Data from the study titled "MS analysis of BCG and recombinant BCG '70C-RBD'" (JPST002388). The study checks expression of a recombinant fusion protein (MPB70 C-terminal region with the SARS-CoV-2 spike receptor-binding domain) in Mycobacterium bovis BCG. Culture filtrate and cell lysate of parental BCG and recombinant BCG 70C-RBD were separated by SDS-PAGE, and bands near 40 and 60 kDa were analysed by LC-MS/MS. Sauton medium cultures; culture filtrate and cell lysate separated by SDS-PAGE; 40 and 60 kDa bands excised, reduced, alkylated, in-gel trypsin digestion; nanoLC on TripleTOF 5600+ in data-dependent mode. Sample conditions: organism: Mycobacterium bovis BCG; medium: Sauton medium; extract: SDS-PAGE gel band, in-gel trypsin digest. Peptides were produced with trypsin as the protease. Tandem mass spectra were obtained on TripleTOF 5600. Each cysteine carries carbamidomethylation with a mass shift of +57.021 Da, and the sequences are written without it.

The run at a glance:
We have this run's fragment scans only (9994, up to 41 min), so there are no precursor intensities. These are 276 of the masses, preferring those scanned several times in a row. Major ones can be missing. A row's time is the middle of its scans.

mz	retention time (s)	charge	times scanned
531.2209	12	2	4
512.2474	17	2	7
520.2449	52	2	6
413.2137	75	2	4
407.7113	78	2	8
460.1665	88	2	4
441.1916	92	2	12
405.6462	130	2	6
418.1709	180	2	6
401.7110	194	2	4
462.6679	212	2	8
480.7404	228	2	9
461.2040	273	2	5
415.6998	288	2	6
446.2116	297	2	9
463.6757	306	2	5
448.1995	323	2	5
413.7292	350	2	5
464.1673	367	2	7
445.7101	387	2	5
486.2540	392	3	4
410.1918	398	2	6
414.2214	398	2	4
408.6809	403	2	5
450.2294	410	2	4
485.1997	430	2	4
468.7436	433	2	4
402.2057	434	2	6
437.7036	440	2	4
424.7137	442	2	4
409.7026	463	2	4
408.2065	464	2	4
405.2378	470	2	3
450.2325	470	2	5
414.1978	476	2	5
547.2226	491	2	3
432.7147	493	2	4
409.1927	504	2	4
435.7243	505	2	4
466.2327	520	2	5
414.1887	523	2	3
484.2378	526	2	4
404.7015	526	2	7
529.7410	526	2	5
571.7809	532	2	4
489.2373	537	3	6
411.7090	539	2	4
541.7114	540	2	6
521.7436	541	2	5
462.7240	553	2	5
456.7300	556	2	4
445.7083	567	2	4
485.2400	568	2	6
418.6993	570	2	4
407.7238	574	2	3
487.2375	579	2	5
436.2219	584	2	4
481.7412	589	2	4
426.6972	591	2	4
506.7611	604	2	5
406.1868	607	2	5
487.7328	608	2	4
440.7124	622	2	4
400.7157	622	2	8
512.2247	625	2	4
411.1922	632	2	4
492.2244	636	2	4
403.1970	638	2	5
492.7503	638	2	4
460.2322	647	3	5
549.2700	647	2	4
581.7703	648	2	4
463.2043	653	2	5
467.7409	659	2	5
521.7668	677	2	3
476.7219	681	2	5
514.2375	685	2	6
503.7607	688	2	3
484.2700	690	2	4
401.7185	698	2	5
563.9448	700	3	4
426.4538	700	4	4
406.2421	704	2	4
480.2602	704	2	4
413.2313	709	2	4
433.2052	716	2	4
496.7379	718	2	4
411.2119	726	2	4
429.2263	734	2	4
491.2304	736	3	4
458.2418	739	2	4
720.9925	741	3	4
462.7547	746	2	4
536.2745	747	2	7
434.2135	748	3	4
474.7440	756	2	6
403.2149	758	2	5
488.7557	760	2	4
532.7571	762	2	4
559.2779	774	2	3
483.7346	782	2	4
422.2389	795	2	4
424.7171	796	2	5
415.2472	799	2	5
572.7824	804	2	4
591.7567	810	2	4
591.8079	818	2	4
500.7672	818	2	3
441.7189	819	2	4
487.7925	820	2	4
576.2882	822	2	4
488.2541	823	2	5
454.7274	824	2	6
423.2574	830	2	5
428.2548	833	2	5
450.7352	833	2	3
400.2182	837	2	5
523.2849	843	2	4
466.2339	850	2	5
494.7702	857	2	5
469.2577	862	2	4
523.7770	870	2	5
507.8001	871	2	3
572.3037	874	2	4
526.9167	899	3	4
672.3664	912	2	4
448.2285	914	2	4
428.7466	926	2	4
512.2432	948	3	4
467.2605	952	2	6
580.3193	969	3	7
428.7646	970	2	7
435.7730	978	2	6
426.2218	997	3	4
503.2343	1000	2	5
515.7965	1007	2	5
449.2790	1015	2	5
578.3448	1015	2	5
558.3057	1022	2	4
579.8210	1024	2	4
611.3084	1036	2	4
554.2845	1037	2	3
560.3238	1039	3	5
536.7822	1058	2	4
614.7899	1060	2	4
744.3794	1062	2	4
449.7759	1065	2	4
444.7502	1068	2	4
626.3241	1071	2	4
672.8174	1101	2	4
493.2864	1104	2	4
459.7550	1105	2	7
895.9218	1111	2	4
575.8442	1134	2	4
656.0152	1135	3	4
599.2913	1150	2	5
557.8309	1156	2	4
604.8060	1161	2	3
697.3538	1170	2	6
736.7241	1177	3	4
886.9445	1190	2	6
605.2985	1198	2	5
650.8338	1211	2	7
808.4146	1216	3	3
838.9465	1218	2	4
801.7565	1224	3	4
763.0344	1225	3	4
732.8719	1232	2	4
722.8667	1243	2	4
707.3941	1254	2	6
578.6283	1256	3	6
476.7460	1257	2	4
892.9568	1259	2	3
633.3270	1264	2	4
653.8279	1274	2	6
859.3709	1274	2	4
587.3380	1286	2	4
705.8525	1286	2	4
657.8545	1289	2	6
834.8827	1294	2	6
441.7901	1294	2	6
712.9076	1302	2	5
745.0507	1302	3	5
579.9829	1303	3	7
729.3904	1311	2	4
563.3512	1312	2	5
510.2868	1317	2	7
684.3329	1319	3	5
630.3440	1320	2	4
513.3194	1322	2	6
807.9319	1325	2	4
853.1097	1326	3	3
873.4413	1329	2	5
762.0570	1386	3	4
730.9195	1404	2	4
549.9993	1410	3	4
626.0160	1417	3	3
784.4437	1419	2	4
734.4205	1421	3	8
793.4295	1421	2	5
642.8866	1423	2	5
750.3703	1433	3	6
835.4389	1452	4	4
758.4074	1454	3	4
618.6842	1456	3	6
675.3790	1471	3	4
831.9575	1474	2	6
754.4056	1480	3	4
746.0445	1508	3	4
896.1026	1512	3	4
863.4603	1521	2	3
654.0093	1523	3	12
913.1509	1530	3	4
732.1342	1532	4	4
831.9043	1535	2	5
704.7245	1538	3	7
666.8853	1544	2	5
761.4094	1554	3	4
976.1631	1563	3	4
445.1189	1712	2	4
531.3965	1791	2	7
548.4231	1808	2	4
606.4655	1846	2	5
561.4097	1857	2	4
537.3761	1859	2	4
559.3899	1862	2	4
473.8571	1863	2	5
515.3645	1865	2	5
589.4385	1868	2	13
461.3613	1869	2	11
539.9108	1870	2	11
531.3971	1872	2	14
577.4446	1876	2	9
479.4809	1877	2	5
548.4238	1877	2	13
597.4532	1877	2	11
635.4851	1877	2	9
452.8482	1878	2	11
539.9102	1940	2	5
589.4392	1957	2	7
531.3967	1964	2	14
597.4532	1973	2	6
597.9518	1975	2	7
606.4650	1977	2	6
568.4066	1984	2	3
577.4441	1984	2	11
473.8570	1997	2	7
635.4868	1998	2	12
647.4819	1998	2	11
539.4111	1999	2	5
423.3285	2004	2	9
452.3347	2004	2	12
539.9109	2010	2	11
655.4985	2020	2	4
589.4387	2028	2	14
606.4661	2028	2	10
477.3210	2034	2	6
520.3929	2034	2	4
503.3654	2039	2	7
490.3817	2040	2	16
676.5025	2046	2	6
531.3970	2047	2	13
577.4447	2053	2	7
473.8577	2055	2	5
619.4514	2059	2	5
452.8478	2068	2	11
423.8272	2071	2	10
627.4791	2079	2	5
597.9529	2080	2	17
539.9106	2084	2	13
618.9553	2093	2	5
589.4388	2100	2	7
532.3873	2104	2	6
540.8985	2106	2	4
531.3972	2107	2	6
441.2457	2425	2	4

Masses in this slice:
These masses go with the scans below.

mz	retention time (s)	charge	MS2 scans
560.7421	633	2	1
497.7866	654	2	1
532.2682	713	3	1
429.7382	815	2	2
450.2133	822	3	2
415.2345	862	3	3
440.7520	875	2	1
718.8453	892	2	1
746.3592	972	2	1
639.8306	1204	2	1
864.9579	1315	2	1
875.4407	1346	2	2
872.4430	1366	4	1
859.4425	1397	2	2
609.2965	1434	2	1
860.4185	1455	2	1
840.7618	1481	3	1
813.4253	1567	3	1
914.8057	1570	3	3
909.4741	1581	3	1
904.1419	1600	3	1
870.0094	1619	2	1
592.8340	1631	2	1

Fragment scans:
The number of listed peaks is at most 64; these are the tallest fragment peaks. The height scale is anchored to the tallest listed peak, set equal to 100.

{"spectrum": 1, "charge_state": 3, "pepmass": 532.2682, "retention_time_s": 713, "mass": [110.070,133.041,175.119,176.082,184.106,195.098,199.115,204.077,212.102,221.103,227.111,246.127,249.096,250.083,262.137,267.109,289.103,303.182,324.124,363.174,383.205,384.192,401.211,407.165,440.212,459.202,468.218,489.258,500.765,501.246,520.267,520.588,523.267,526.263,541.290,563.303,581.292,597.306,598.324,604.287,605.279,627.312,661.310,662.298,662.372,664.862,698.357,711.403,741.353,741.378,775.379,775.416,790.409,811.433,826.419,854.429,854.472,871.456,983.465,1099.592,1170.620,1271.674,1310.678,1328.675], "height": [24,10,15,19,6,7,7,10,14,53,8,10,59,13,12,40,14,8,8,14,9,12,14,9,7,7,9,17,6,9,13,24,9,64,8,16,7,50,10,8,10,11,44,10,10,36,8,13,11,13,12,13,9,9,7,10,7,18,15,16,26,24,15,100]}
Labelled peaks: [(110.070, "immonium H"), (175.119, "y1"), (249.096, "b2-H2O"), (267.109, "b2"), (324.124, "b3"), (383.205, "y3-H2O"), (384.192, "y3-NH3"), (401.211, "y3"), (407.165, "b4-H2O"), (489.258, "y13 3+"), (500.765, "y8 2+"), (526.263, "precursor-H2O 3+"), (541.290, "y9-H2O 2+"), (627.312, "y5-NH3"), (664.862, "y12 2+"), (741.353, "y6-NH3"), (854.429, "y7-NH3"), (871.456, "y7"), (983.465, "y8-NH3"), (1099.592, "y9"), (1170.620, "y10"), (1271.674, "y11"), (1310.678, "y12-H2O"), (1328.675, "y12")]
First choice: EHGTAVEINSRPER (confidence 99%)

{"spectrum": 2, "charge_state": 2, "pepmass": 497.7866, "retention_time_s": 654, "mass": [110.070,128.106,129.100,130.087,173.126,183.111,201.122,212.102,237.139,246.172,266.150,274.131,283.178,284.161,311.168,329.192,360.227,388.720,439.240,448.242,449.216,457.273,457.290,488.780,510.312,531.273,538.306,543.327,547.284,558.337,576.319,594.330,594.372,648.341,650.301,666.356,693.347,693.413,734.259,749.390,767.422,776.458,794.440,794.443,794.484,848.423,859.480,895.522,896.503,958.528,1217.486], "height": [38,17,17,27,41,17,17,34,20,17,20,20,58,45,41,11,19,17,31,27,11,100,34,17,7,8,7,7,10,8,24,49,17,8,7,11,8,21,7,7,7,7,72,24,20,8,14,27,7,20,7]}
Labelled peaks: [(110.070, "immonium H"), (129.100, "y1-H2O"), (130.087, "y1-NH3"), (173.126, "a2"), (183.111, "b2-H2O"), (201.122, "b2"), (212.102, "internal-PGG"), (246.172, "y2"), (284.161, "b3-H2O"), (311.168, "internal-PGGV"), (360.227, "y4"), (388.720, "y8-H2O 2+"), (439.240, "y9-H2O 2+"), (448.242, "y9 2+"), (457.273, "y5"), (488.780, "precursor-H2O 2+"), (538.306, "b5"), (594.330, "y6"), (693.413, "y7"), (749.390, "b8"), (776.458, "y8-H2O"), (794.443, "y8"), (848.423, "b9"), (895.522, "y9")]
First choice: VTTVHPGGVK (confidence 99%)

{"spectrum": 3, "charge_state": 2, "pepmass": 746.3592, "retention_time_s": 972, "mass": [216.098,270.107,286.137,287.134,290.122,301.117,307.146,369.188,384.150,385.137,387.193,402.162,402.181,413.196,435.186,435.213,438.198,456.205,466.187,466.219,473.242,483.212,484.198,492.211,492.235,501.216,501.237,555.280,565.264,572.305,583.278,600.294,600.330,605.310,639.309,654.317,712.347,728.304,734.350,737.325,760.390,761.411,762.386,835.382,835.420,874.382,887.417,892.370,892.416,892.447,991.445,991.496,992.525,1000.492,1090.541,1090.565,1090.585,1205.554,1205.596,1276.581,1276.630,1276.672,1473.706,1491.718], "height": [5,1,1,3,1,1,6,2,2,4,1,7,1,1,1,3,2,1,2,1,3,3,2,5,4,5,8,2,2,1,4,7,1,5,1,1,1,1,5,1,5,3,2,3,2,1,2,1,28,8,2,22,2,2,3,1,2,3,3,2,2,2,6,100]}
Labelled peaks: [(216.098, "b2"), (270.107, "b3-NH3"), (286.137, "internal-ADV"), (287.134, "b3"), (290.122, "y2-NH3"), (301.117, "internal-NAD"), (307.146, "y2"), (384.150, "b4-H2O"), (385.137, "b4-NH3"), (387.193, "internal-VGTE"), (402.162, "b4"), (435.213, "y4"), (438.198, "y9-NH3 2+"), (473.242, "a5"), (483.212, "b5-H2O"), (484.198, "b5-NH3"), (492.235, "y5"), (501.237, "b5"), (572.305, "a6"), (583.278, "b6-NH3"), (600.294, "b6"), (605.310, "y6"), (639.309, "b7-H2O"), (734.350, "y7"), (835.382, "y8"), (874.382, "y9-H2O"), (887.417, "b9"), (892.416, "y9"), (991.496, "y10"), (1000.492, "b10"), (1090.565, "y11"), (1205.596, "y12"), (1276.630, "y13"), (1491.718, "precursor")]
First choice: TNADVVGTEIGGACK (confidence 99%)

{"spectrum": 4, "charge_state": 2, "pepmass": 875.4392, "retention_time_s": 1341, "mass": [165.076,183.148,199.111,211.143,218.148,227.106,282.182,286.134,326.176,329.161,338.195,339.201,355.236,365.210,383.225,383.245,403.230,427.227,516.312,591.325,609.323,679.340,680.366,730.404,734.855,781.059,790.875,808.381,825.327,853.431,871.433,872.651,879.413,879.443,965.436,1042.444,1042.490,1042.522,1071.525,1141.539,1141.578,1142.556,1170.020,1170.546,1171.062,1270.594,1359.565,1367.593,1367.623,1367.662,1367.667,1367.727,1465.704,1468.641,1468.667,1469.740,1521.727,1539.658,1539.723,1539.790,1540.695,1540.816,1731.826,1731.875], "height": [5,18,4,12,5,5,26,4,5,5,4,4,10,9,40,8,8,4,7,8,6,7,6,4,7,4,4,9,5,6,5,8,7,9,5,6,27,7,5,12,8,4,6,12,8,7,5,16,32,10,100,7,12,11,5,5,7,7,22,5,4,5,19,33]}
Labelled peaks: [(183.148, "a2"), (211.143, "b2"), (218.148, "y2"), (282.182, "b3"), (355.236, "a4"), (365.210, "b4-H2O"), (383.225, "b4"), (403.230, "y4"), (516.312, "y5"), (591.325, "b6-H2O"), (609.323, "b6"), (679.340, "y6"), (734.855, "y13 2+"), (808.381, "y7"), (853.431, "b8-H2O"), (871.433, "b8"), (879.413, "y8"), (1042.490, "y9"), (1071.525, "b10"), (1141.539, "y10"), (1142.556, "y10 M+1"), (1270.594, "y11"), (1367.662, "y12"), (1468.667, "y13"), (1521.727, "y14-H2O"), (1539.723, "y14")]
First choice: PIATPEVYAEM(diox)LGQAK (confidence 90%)

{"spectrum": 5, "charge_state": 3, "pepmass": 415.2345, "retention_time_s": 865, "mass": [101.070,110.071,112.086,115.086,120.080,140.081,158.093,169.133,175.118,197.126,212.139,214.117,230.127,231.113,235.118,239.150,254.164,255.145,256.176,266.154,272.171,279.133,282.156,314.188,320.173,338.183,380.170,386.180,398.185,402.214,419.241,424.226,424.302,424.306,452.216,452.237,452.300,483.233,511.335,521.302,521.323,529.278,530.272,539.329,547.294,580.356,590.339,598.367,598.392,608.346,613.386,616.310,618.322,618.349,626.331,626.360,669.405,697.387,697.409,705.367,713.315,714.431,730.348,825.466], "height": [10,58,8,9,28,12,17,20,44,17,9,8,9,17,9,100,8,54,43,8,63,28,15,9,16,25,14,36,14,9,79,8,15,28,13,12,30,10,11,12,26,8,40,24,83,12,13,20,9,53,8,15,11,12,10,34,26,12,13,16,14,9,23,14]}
Labelled peaks: [(101.070, "immonium Q"), (112.086, "immonium R-NH3"), (120.080, "b2-NH3 2+"), (158.093, "y1-NH3"), (169.133, "internal-PV-CO"), (175.118, "y1"), (197.126, "internal-PV"), (239.150, "b2-NH3"), (254.164, "y2-H2O"), (255.145, "y2-NH3"), (256.176, "b2"), (272.171, "y2"), (402.214, "y3-NH3"), (419.241, "y3"), (424.302, "a4"), (452.300, "b4"), (511.335, "a5"), (521.323, "b5-H2O"), (530.272, "y4-NH3"), (539.329, "b5"), (547.294, "y4"), (598.367, "a6"), (608.346, "b6-H2O"), (618.349, "y5"), (626.360, "b6"), (669.405, "a7"), (697.409, "b7"), (705.367, "y6"), (825.466, "b8")]
First choice: VRPVSSAQFPR (confidence 99%)

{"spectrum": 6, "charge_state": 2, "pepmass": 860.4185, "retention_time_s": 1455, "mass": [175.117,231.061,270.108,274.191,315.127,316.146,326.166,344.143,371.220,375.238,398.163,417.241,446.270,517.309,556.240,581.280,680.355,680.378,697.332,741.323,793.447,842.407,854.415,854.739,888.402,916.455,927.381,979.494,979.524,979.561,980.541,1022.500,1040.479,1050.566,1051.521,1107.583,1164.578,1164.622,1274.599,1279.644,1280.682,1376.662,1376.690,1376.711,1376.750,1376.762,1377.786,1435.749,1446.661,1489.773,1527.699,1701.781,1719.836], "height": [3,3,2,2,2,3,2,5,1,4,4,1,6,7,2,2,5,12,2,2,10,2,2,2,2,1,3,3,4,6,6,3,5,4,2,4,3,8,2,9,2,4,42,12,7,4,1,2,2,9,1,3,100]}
Labelled peaks: [(175.117, "y1"), (231.061, "b2"), (270.108, "internal-PDG"), (274.191, "y2"), (316.146, "a3"), (326.166, "internal-DLP"), (344.143, "b3"), (375.238, "y3"), (398.163, "internal-PDGGA"), (446.270, "y4"), (517.309, "y5"), (556.240, "b5"), (680.355, "y13-NH3 2+"), (680.378, "y6"), (741.323, "b8"), (793.447, "y7"), (927.381, "b9"), (979.524, "y8"), (1040.479, "b10"), (1050.566, "y9"), (1107.583, "y10"), (1164.622, "y11"), (1274.599, "b12"), (1279.644, "y12"), (1376.690, "y13"), (1446.661, "b14"), (1489.773, "y14"), (1527.699, "b15-H2O"), (1719.836, "precursor")]
First choice: DDLPDGGAWLYAATVR (confidence 99%)

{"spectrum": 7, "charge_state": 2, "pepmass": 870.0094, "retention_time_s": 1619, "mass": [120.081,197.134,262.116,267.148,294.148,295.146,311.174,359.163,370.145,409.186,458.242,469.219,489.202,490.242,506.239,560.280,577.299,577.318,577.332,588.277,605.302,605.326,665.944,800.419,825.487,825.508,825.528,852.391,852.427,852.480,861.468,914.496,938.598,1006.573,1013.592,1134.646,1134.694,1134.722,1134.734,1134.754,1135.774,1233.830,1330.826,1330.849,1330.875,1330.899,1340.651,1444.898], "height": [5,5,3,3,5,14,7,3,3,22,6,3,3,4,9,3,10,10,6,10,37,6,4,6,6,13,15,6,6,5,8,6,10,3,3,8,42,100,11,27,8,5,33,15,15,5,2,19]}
Labelled peaks: [(120.081, "immonium F"), (262.116, "internal-FN"), (267.148, "a2"), (295.146, "b2"), (311.174, "internal-NPV"), (409.186, "b3"), (458.242, "internal-FNPV"), (489.202, "b4-NH3"), (506.239, "b4"), (577.318, "a5"), (588.277, "b5-NH3"), (605.302, "b5"), (665.944, "y12 2+"), (825.528, "y7"), (914.496, "b8"), (938.598, "y8"), (1134.722, "y10"), (1233.830, "y11"), (1330.849, "y12"), (1444.898, "y13")]
First choice: FFNPVPVLPLVELVR (confidence 70%)

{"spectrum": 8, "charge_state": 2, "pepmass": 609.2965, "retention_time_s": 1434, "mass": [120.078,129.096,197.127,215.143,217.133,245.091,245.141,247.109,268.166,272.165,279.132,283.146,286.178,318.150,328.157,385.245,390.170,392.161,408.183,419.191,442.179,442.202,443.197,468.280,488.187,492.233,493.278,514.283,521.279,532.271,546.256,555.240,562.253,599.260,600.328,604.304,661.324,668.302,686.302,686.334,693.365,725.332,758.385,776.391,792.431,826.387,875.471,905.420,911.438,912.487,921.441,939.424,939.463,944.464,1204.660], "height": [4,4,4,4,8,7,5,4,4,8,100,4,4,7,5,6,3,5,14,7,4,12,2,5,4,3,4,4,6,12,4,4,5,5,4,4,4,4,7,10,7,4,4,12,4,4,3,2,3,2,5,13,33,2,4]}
Labelled peaks: [(120.078, "immonium F"), (197.127, "b2-H2O"), (215.143, "b2"), (247.109, "internal-VM(ox)"), (268.166, "b3-H2O"), (272.165, "internal-TAV"), (279.132, "y2"), (286.178, "b3"), (318.150, "internal-AVM(ox)"), (385.245, "b4"), (392.161, "internal-M(ox)PF"), (419.191, "internal-TAVM(ox)"), (442.202, "y3"), (468.280, "b5-CH4SO"), (514.283, "b5-H2O"), (532.271, "b5"), (686.334, "y5"), (758.385, "b7-H2O"), (776.391, "b7"), (875.471, "b8-CH4SO"), (921.441, "b8-H2O"), (939.463, "b8")]
First choice: ITAVM(ox)PFYPY (confidence 99%)

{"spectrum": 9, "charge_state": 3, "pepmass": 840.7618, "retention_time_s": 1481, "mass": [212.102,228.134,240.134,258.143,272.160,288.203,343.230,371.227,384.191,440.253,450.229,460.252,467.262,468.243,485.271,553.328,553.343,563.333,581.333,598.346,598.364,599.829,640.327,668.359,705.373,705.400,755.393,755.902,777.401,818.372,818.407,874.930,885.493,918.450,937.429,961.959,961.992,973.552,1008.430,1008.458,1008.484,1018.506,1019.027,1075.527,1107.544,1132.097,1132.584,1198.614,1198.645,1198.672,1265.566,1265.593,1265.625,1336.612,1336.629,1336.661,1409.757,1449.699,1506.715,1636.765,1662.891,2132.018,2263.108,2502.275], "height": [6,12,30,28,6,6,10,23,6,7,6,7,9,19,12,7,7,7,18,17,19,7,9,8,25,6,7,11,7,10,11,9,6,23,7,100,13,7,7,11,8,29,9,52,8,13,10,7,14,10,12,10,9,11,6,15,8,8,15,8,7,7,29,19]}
Labelled peaks: [(228.134, "internal-IN"), (240.134, "b3-H2O"), (258.143, "b3"), (272.160, "internal-TVA"), (343.230, "a4"), (371.227, "b4"), (467.262, "b5-H2O"), (468.243, "b5-NH3"), (485.271, "b5"), (581.333, "b6-NH3"), (598.364, "b6"), (640.327, "y6"), (668.359, "b7-NH3"), (755.393, "b8-NH3"), (777.401, "y7"), (818.407, "y16 2+"), (874.930, "y17 2+"), (885.493, "b9"), (918.450, "y18 2+"), (937.429, "y8"), (961.959, "y19 2+"), (1008.458, "y9"), (1018.506, "y20 2+"), (1075.527, "y21 2+"), (1107.544, "y10"), (1132.097, "y22 2+"), (1132.584, "y22 2+ M+1"), (1265.593, "y12"), (1336.629, "y13"), (1449.699, "y14"), (1506.715, "y15"), (2132.018, "y21-H2O"), (2263.108, "y22")]
First choice: GSIINISSIEGLAGTVACHGYTATK (confidence 99%)

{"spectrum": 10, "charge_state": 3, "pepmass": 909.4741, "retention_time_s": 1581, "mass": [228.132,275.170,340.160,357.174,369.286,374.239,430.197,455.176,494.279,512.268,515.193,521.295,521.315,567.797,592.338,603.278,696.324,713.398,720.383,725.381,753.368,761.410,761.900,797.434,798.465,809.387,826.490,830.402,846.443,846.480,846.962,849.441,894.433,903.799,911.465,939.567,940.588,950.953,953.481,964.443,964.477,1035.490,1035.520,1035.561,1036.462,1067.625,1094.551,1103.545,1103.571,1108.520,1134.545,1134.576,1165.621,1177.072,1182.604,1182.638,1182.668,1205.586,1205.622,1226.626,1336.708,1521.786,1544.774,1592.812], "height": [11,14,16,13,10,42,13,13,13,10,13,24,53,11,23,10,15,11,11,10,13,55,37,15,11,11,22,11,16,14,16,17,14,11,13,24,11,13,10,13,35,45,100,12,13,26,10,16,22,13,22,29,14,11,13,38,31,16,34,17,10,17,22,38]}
Labelled peaks: [(228.132, "internal-IN"), (275.170, "y2"), (340.160, "internal-PGNA"), (357.174, "internal-IQD"), (374.239, "y3"), (494.279, "b5-NH3"), (521.315, "y4"), (567.797, "y10 2+"), (592.338, "y5"), (713.398, "b6"), (720.383, "y6"), (826.490, "b7"), (830.402, "y16 2+"), (849.441, "y7"), (894.433, "y17 2+"), (903.799, "precursor-NH3 3+"), (939.567, "b8"), (950.953, "y18 2+"), (964.477, "y8"), (1035.520, "y9"), (1067.625, "b9"), (1108.520, "y20 2+"), (1134.576, "y10"), (1165.621, "b10-NH3"), (1182.638, "b10"), (1205.622, "y11"), (1336.708, "b12"), (1521.786, "b14"), (1544.774, "y15"), (1592.812, "b15")]
First choice: IGLINW(ox)LIQDPGNAAVADEQAFVQK (confidence 80%)

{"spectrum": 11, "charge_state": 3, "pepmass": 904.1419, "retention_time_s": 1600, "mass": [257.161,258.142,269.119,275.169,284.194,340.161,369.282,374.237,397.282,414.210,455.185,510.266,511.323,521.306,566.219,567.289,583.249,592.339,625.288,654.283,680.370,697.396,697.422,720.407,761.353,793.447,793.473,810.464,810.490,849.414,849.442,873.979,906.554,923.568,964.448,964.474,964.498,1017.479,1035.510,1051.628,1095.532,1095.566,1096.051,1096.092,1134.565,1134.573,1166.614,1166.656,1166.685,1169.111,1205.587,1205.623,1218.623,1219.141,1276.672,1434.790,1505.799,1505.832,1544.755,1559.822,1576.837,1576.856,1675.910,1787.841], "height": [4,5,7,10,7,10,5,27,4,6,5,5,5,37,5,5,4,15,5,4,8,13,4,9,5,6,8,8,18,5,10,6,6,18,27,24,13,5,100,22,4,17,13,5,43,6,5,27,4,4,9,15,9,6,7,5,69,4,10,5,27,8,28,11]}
Labelled peaks: [(257.161, "y2-H2O"), (258.142, "y2-NH3"), (269.119, "internal-PGN"), (275.169, "y2"), (284.194, "b3"), (340.161, "internal-PGNA"), (369.282, "a4"), (374.237, "y3"), (397.282, "b4"), (414.210, "internal-INW"), (510.266, "internal-PGNAAV"), (511.323, "b5"), (521.306, "y4"), (592.339, "y5"), (680.370, "b6-NH3"), (697.396, "b6"), (720.407, "y6"), (793.473, "b7-NH3"), (810.490, "b7"), (849.442, "y7"), (906.554, "b8-NH3"), (923.568, "b8"), (964.474, "y8"), (1017.479, "y9-H2O"), (1035.510, "y9"), (1051.628, "b9"), (1134.573, "y10"), (1166.656, "b10"), (1205.623, "y11"), (1276.672, "y12"), (1434.790, "b13"), (1505.799, "b14"), (1544.755, "y15"), (1559.822, "b15-NH3"), (1576.856, "b15"), (1675.910, "b16"), (1787.841, "y17")]
First choice: IGLINWLIQDPGNAAVADEQAFVQK (confidence 99%)

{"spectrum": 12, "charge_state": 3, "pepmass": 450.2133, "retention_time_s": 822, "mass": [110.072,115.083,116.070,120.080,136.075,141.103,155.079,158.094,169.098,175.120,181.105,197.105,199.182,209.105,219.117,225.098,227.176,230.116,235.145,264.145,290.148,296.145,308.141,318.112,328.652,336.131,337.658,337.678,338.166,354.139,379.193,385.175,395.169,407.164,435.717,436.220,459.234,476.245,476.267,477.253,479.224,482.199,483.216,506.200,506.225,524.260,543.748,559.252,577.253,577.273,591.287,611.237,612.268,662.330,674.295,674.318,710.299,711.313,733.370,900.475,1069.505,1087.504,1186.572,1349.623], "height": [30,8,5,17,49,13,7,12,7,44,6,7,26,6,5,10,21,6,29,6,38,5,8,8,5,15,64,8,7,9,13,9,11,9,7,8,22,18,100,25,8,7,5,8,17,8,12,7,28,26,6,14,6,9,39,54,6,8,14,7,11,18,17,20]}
Labelled peaks: [(110.072, "immonium H"), (120.080, "immonium F"), (136.075, "immonium Y"), (158.094, "y1-NH3"), (175.120, "y1"), (235.145, "a2"), (296.145, "y5 2+"), (336.131, "internal-ESH-H2O"), (354.139, "internal-ESH"), (395.169, "internal-HAAD"), (435.717, "y8 2+"), (459.234, "y4-NH3"), (476.267, "y4"), (479.224, "b4"), (543.748, "y10 2+"), (591.287, "y5"), (662.330, "y6"), (733.370, "y7")]
First choice: YVESHAADPGFR (confidence 99%)

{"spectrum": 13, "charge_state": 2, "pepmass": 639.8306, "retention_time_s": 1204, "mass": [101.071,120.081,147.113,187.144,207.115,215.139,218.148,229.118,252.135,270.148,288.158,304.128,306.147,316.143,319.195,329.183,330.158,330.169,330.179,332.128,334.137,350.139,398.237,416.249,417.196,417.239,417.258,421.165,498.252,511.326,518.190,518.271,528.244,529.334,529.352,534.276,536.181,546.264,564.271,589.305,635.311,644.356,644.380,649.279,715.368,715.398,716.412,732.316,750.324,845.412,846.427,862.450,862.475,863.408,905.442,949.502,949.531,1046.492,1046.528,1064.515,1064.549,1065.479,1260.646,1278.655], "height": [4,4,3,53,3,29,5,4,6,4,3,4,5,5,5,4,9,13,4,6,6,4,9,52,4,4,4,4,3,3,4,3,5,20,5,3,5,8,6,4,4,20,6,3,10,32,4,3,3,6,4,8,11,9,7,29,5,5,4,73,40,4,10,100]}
Labelled peaks: [(120.081, "immonium F"), (147.113, "y1"), (187.144, "a2"), (215.139, "b2"), (218.148, "y2"), (229.118, "internal-LD"), (252.135, "internal-PTA-H2O"), (270.148, "internal-PTA"), (306.147, "internal-SFA"), (319.195, "y3"), (330.169, "b3"), (332.128, "internal-DSF-H2O"), (334.137, "internal-FAD"), (350.139, "internal-DSF"), (398.237, "y4-H2O"), (416.249, "y4"), (417.196, "b4"), (417.258, "y4 M+1"), (421.165, "internal-DSFA"), (511.326, "y5-H2O"), (529.334, "y5"), (546.264, "b5-H2O"), (564.271, "b5"), (589.305, "y11 2+"), (635.311, "b6"), (644.356, "y6"), (715.398, "y7"), (716.412, "y7 M+1"), (732.316, "b7-H2O"), (750.324, "b7"), (845.412, "b8-H2O"), (846.427, "b8-H2O M+1"), (862.475, "y8"), (863.408, "b8"), (949.502, "y9"), (1046.528, "y10-H2O"), (1064.515, "y10"), (1278.655, "precursor")]
First choice: TLDSFADLPTAK (confidence 99%)

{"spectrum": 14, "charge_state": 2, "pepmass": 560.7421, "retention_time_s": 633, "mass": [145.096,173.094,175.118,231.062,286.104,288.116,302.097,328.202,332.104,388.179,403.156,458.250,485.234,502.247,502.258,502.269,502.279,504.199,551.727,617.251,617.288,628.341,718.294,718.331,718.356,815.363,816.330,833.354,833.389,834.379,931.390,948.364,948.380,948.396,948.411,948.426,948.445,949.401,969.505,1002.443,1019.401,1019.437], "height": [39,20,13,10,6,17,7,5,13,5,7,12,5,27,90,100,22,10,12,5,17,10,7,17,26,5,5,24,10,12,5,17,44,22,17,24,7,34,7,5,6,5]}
Labelled peaks: [(145.096, "a2"), (173.094, "b2"), (175.118, "y1"), (231.062, "internal-DD"), (288.116, "b3"), (302.097, "internal-ADD"), (332.104, "internal-DDT"), (388.179, "y3-NH3"), (403.156, "b4"), (485.234, "y4-NH3"), (502.258, "y4"), (504.199, "b5"), (551.727, "precursor-H2O 2+"), (617.288, "y5"), (718.331, "y6"), (815.363, "y7-H2O"), (816.330, "y7-NH3"), (833.354, "y7"), (931.390, "y8-NH3"), (948.396, "y8"), (1019.437, "y9")]
First choice: TADDTDPTER (confidence 99%)

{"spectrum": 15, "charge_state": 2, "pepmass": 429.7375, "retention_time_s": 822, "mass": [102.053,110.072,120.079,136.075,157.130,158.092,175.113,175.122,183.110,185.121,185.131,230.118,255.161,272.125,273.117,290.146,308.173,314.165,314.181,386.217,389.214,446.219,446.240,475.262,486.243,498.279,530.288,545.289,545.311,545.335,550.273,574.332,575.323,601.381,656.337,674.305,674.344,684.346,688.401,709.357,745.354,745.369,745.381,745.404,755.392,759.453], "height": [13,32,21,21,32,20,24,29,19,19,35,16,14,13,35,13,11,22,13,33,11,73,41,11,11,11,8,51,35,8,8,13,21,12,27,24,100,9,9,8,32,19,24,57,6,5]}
Labelled peaks: [(102.053, "immonium E"), (157.130, "a2"), (158.092, "y1-NH3"), (175.122, "y1"), (185.131, "b2"), (272.125, "y2-H2O"), (273.117, "y2-NH3"), (290.146, "y2"), (314.165, "b3"), (389.214, "y3"), (446.240, "y4"), (545.311, "y5"), (656.337, "y6-H2O"), (674.344, "y6"), (684.346, "b7"), (745.381, "y7")]
First choice: LAEVGVDR (confidence 99%)

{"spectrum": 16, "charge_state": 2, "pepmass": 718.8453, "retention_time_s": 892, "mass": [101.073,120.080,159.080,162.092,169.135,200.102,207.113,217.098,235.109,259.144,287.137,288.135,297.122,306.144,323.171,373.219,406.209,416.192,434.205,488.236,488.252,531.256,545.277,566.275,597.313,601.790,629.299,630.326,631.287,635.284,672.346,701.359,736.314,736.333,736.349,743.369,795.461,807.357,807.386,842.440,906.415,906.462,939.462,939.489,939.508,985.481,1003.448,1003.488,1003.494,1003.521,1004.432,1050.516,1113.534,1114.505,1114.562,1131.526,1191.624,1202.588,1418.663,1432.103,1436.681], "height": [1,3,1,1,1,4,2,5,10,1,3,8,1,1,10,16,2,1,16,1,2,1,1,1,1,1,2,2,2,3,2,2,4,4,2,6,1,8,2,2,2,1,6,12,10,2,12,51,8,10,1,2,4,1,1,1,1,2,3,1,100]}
Labelled peaks: [(101.073, "immonium Q"), (120.080, "immonium F"), (159.080, "internal-SA"), (200.102, "internal-AQ"), (207.113, "a2"), (217.098, "b2-H2O"), (235.109, "b2"), (259.144, "y2-NH3"), (287.137, "internal-SAQ"), (288.135, "b3-H2O"), (306.144, "b3"), (373.219, "y3"), (406.209, "a4"), (416.192, "b4-H2O"), (434.205, "b4"), (488.252, "y4"), (531.256, "b5"), (566.275, "y10 2+"), (601.790, "y11 2+"), (630.326, "b6"), (635.284, "y5"), (701.359, "b7"), (736.333, "y6"), (743.369, "y7-CH4SO"), (807.357, "y7"), (842.440, "y8-CH4SO"), (906.415, "y8"), (939.489, "y9-CH4SO"), (985.481, "y9-H2O"), (1003.488, "y9"), (1113.534, "y10-H2O"), (1114.505, "y10-NH3"), (1131.526, "y10"), (1202.588, "y11"), (1436.681, "precursor")]
First choice: FSAQPVATM(ox)DPTR (confidence 99%)

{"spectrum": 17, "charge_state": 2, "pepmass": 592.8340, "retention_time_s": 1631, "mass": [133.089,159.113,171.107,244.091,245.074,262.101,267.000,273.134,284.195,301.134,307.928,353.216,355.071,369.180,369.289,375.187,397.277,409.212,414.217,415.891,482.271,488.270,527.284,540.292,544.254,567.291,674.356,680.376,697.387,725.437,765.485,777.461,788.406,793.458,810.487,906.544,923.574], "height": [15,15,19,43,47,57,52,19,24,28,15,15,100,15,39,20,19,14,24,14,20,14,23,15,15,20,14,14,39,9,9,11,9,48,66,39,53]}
Relative to scan 11, this peptide measures about 1525.75 Da lighter. The peaks in common include scan 11's b3, b4, b6, b7 and b8.
Labelled peaks: [(171.107, "b2"), (244.091, "y2-H2O"), (245.074, "y2-NH3"), (262.101, "y2"), (273.134, "internal-NW-CO"), (284.195, "b3"), (301.134, "internal-NW"), (369.289, "a4"), (375.187, "y3"), (397.277, "b4"), (414.217, "internal-INW"), (488.270, "y4"), (674.356, "y5"), (680.376, "b6-NH3"), (697.387, "b6"), (788.406, "y6"), (793.458, "b7-NH3"), (810.487, "b7"), (906.544, "b8-NH3"), (923.574, "b8")]
First choice: IGLINWLIQD (confidence 99%)

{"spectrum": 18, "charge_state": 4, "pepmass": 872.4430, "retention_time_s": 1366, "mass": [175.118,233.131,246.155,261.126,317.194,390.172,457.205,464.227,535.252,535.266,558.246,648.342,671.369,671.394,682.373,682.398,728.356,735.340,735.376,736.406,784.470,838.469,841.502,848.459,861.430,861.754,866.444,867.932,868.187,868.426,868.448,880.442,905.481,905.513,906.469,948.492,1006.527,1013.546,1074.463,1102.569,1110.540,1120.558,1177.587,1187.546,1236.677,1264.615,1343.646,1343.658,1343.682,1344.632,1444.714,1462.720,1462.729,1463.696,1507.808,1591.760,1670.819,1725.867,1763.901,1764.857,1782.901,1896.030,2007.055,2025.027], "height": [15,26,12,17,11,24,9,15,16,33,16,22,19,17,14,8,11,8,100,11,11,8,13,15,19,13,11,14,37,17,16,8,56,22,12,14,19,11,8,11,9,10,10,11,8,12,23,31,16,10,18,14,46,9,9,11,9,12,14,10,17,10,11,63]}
Labelled peaks: [(175.118, "y1"), (233.131, "a2"), (246.155, "y2"), (261.126, "b2"), (317.194, "y3"), (390.172, "b3"), (457.205, "internal-PTSGN"), (464.227, "y4"), (535.266, "y5"), (558.246, "internal-PTSGNT"), (648.342, "y6"), (735.376, "y7"), (784.470, "y8-CH4SO"), (848.459, "y8"), (867.932, "precursor-H2O 4+"), (868.187, "precursor-NH3 4+"), (868.426, "precursor-NH3 4+ M+1"), (868.448, "precursor-NH3 4+ M+1"), (905.481, "y9"), (948.492, "b18 2+"), (1006.527, "y10"), (1074.463, "b10"), (1102.569, "y11-H2O"), (1120.558, "y11"), (1177.587, "y12"), (1187.546, "b11"), (1264.615, "y13"), (1343.658, "b12"), (1444.714, "y15-H2O"), (1462.729, "y15"), (1591.760, "y16"), (1764.857, "b17-H2O"), (1782.901, "b17"), (2025.027, "b19")]
First choice: M(ox)IEQAEADGLLRPGATILEPTSGNTGISLAM(ox)AAR (confidence 99%)

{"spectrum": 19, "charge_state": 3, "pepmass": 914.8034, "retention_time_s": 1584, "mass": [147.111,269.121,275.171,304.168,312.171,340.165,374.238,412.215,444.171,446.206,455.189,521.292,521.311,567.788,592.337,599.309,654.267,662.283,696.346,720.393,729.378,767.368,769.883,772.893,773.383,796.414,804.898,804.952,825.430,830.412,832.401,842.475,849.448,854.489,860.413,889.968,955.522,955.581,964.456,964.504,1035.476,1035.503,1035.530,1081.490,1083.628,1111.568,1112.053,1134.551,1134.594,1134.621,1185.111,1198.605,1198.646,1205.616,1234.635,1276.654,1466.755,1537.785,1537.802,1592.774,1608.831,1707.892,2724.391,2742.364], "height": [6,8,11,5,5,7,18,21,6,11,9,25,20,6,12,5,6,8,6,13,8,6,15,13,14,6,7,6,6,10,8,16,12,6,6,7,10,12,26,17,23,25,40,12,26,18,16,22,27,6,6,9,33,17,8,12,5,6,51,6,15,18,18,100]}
Relative to scan 11, the neutral mass is about 31.98 Da heavier. The peaks in common include that scan's y5, y6, y7, y8, y9, y10, y11 and y12. Shifted by that mass: that scan's b6 to 729.378, b7 to 842.475, b9 to 1083.628, b10 to 1198.646, b13 to 1466.755.
Labelled peaks: [(147.111, "y1"), (269.121, "internal-PGN"), (275.171, "y2"), (340.165, "internal-PGNA"), (374.238, "y3"), (444.171, "internal-ADEQ"), (446.206, "internal-INW(diox)"), (521.311, "y4"), (567.788, "y10 2+"), (592.337, "y5"), (720.393, "y6"), (729.378, "b6"), (772.893, "y15 2+"), (773.383, "y15 2+ M+1"), (825.430, "b7-NH3"), (830.412, "y16 2+"), (832.401, "y7-NH3"), (842.475, "b7"), (849.448, "y7"), (955.581, "b8"), (964.456, "y8"), (1035.503, "y9"), (1083.628, "b9"), (1134.594, "y10"), (1198.646, "b10"), (1205.616, "y11"), (1276.654, "y12"), (1466.755, "b13"), (1537.802, "b14"), (1608.831, "b15"), (1707.892, "b16")]
First choice: IGLINW(diox)LIQDPGNAAVADEQAFVQK (confidence 80%)

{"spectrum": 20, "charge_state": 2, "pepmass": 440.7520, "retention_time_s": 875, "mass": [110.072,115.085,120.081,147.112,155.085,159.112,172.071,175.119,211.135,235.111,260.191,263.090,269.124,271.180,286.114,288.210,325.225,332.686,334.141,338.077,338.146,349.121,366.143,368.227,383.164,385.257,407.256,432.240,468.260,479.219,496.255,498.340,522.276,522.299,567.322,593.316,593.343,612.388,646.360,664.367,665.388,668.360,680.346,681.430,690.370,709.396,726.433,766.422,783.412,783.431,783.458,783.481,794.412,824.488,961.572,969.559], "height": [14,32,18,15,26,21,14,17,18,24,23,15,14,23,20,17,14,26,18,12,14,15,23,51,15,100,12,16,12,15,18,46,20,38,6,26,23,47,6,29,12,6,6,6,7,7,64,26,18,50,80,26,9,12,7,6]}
Labelled peaks: [(155.085, "b2"), (172.071, "internal-GN"), (175.119, "y1"), (269.124, "b3"), (271.180, "y2-NH3"), (286.114, "internal-GNN"), (288.210, "y2"), (366.143, "b4-NH3"), (368.227, "y3-NH3"), (383.164, "b4"), (385.257, "y3"), (432.240, "precursor-NH3 2+"), (468.260, "a5"), (479.219, "b5-NH3"), (496.255, "b5"), (498.340, "y4"), (593.316, "b6"), (612.388, "y5"), (709.396, "y6-NH3"), (726.433, "y6"), (766.422, "y7-NH3"), (783.458, "y7")]
First choice: PGNNLPLR (confidence 90%)

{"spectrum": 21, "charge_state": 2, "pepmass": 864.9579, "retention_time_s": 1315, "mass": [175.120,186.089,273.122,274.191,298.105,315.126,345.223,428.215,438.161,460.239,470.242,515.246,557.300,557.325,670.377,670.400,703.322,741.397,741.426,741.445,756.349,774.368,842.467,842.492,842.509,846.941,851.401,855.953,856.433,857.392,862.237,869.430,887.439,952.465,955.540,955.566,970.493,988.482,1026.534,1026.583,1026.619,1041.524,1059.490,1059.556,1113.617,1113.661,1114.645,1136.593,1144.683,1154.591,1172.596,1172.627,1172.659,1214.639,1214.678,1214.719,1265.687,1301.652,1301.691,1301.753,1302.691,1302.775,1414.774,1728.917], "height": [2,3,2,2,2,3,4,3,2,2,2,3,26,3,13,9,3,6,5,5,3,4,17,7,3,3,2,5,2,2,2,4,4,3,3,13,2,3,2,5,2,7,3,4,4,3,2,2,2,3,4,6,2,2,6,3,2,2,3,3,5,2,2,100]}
Labelled peaks: [(175.120, "y1"), (186.089, "b2"), (274.191, "y2"), (298.105, "b3-NH3"), (315.126, "b3"), (345.223, "y3"), (428.215, "b4"), (460.239, "y4"), (515.246, "b5"), (557.300, "y5"), (557.325, "y11 2+"), (670.377, "y6"), (703.322, "b7"), (741.426, "y7"), (756.349, "b8-H2O"), (774.368, "b8"), (842.467, "y8"), (855.953, "precursor-H2O 2+"), (856.433, "precursor-NH3 2+"), (869.430, "b9-H2O"), (887.439, "b9"), (955.566, "y9"), (970.493, "b10-H2O"), (988.482, "b10"), (1026.583, "y10"), (1041.524, "b11-H2O"), (1059.556, "b11"), (1113.617, "y11"), (1154.591, "b12-H2O"), (1172.627, "b12"), (1214.678, "y12"), (1301.691, "y13"), (1414.774, "y14"), (1728.917, "precursor")]
First choice: GQELSTSALTALPDAVR (confidence 99%)

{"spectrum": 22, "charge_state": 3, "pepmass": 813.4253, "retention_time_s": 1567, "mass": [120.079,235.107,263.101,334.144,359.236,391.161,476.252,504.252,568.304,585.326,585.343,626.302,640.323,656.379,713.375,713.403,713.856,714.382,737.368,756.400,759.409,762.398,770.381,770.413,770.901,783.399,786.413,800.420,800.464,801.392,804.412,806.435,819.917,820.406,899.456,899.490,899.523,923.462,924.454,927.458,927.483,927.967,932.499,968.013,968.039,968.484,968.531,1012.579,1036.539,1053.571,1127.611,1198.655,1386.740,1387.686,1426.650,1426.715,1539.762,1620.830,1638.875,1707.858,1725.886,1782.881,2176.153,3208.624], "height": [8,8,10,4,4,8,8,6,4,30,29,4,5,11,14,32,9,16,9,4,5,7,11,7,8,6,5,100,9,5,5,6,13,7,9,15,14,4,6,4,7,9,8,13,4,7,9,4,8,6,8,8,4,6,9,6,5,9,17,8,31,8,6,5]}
Labelled peaks: [(120.079, "immonium F"), (235.107, "a2"), (263.101, "b2"), (334.144, "b3"), (359.236, "y3"), (391.161, "b4"), (476.252, "a5"), (504.252, "b5"), (568.304, "y5-NH3"), (585.343, "y5"), (656.379, "y6"), (713.403, "y7"), (713.856, "b15 2+"), (762.398, "y15 2+"), (770.381, "b16 2+"), (783.399, "y8-NH3"), (800.420, "y8"), (819.917, "b17 2+"), (820.406, "b17 2+ M+1"), (899.490, "y9"), (923.462, "y19-H2O 2+"), (927.483, "b20 2+"), (932.499, "y19 2+"), (968.013, "y20 2+"), (968.531, "y20 2+ M+1"), (1012.579, "y10"), (1127.611, "y11"), (1198.655, "y12"), (1386.740, "y14"), (1426.715, "b15"), (1539.762, "b16"), (1620.830, "b17-H2O"), (1638.875, "b17"), (1707.858, "b18-H2O"), (1725.886, "b18"), (1782.881, "b19"), (2176.153, "y23")]
First choice: FDAGIAGAVLHSTADLVSGAPELAR (confidence 99%)

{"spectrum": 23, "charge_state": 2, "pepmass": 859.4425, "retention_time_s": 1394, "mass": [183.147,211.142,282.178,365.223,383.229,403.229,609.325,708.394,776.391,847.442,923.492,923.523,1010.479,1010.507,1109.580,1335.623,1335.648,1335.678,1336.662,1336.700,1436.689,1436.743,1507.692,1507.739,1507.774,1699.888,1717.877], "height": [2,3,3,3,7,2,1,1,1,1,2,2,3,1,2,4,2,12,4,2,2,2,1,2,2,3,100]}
Against scan 4, this peptide measures about 31.99 Da lighter. Shared peaks include scan 4's b2, b3, b4, b6 and y4. Moved by the same mass: scan 4's y7 to 776.391, y9 to 1010.507, y12 to 1335.648, y13 to 1436.689, y14 to 1507.739.
Labelled peaks: [(183.147, "a2"), (211.142, "b2"), (282.178, "b3"), (365.223, "b4-H2O"), (383.229, "b4"), (403.229, "y4"), (609.325, "b6"), (708.394, "b7"), (776.391, "y7"), (847.442, "y8"), (1010.507, "y9"), (1109.580, "y10"), (1335.648, "y12"), (1436.689, "y13"), (1507.739, "y14"), (1717.877, "precursor")]
First choice: PIATPEVYAEMLGQAK (confidence 99%)

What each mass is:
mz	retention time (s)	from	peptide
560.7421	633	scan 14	TADDTDPTER
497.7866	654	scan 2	VTTVHPGGVK
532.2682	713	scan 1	EHGTAVEINSRPER
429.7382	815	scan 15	LAEVGVDR
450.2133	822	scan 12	YVESHAADPGFR
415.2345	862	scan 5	VRPVSSAQFPR
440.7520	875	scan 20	PGNNLPLR
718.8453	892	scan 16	FSAQPVATM(ox)DPTR
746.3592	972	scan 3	TNADVVGTEIGGACK
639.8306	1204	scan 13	TLDSFADLPTAK
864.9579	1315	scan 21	GQELSTSALTALPDAVR
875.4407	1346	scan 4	PIATPEVYAEM(diox)LGQAK
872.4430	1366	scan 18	M(ox)IEQAEADGLLRPGATILEPTSGNTGISLAM(ox)AAR
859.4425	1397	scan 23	PIATPEVYAEMLGQAK
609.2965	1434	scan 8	ITAVM(ox)PFYPY
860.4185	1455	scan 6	DDLPDGGAWLYAATVR
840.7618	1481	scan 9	GSIINISSIEGLAGTVACHGYTATK
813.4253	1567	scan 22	FDAGIAGAVLHSTADLVSGAPELAR
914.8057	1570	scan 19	IGLINW(diox)LIQDPGNAAVADEQAFVQK (uncertain)
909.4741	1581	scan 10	IGLINW(ox)LIQDPGNAAVADEQAFVQK (uncertain)
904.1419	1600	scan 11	IGLINWLIQDPGNAAVADEQAFVQK
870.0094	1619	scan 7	FFNPVPVLPLVELVR (uncertain)
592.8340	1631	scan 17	IGLINWLIQD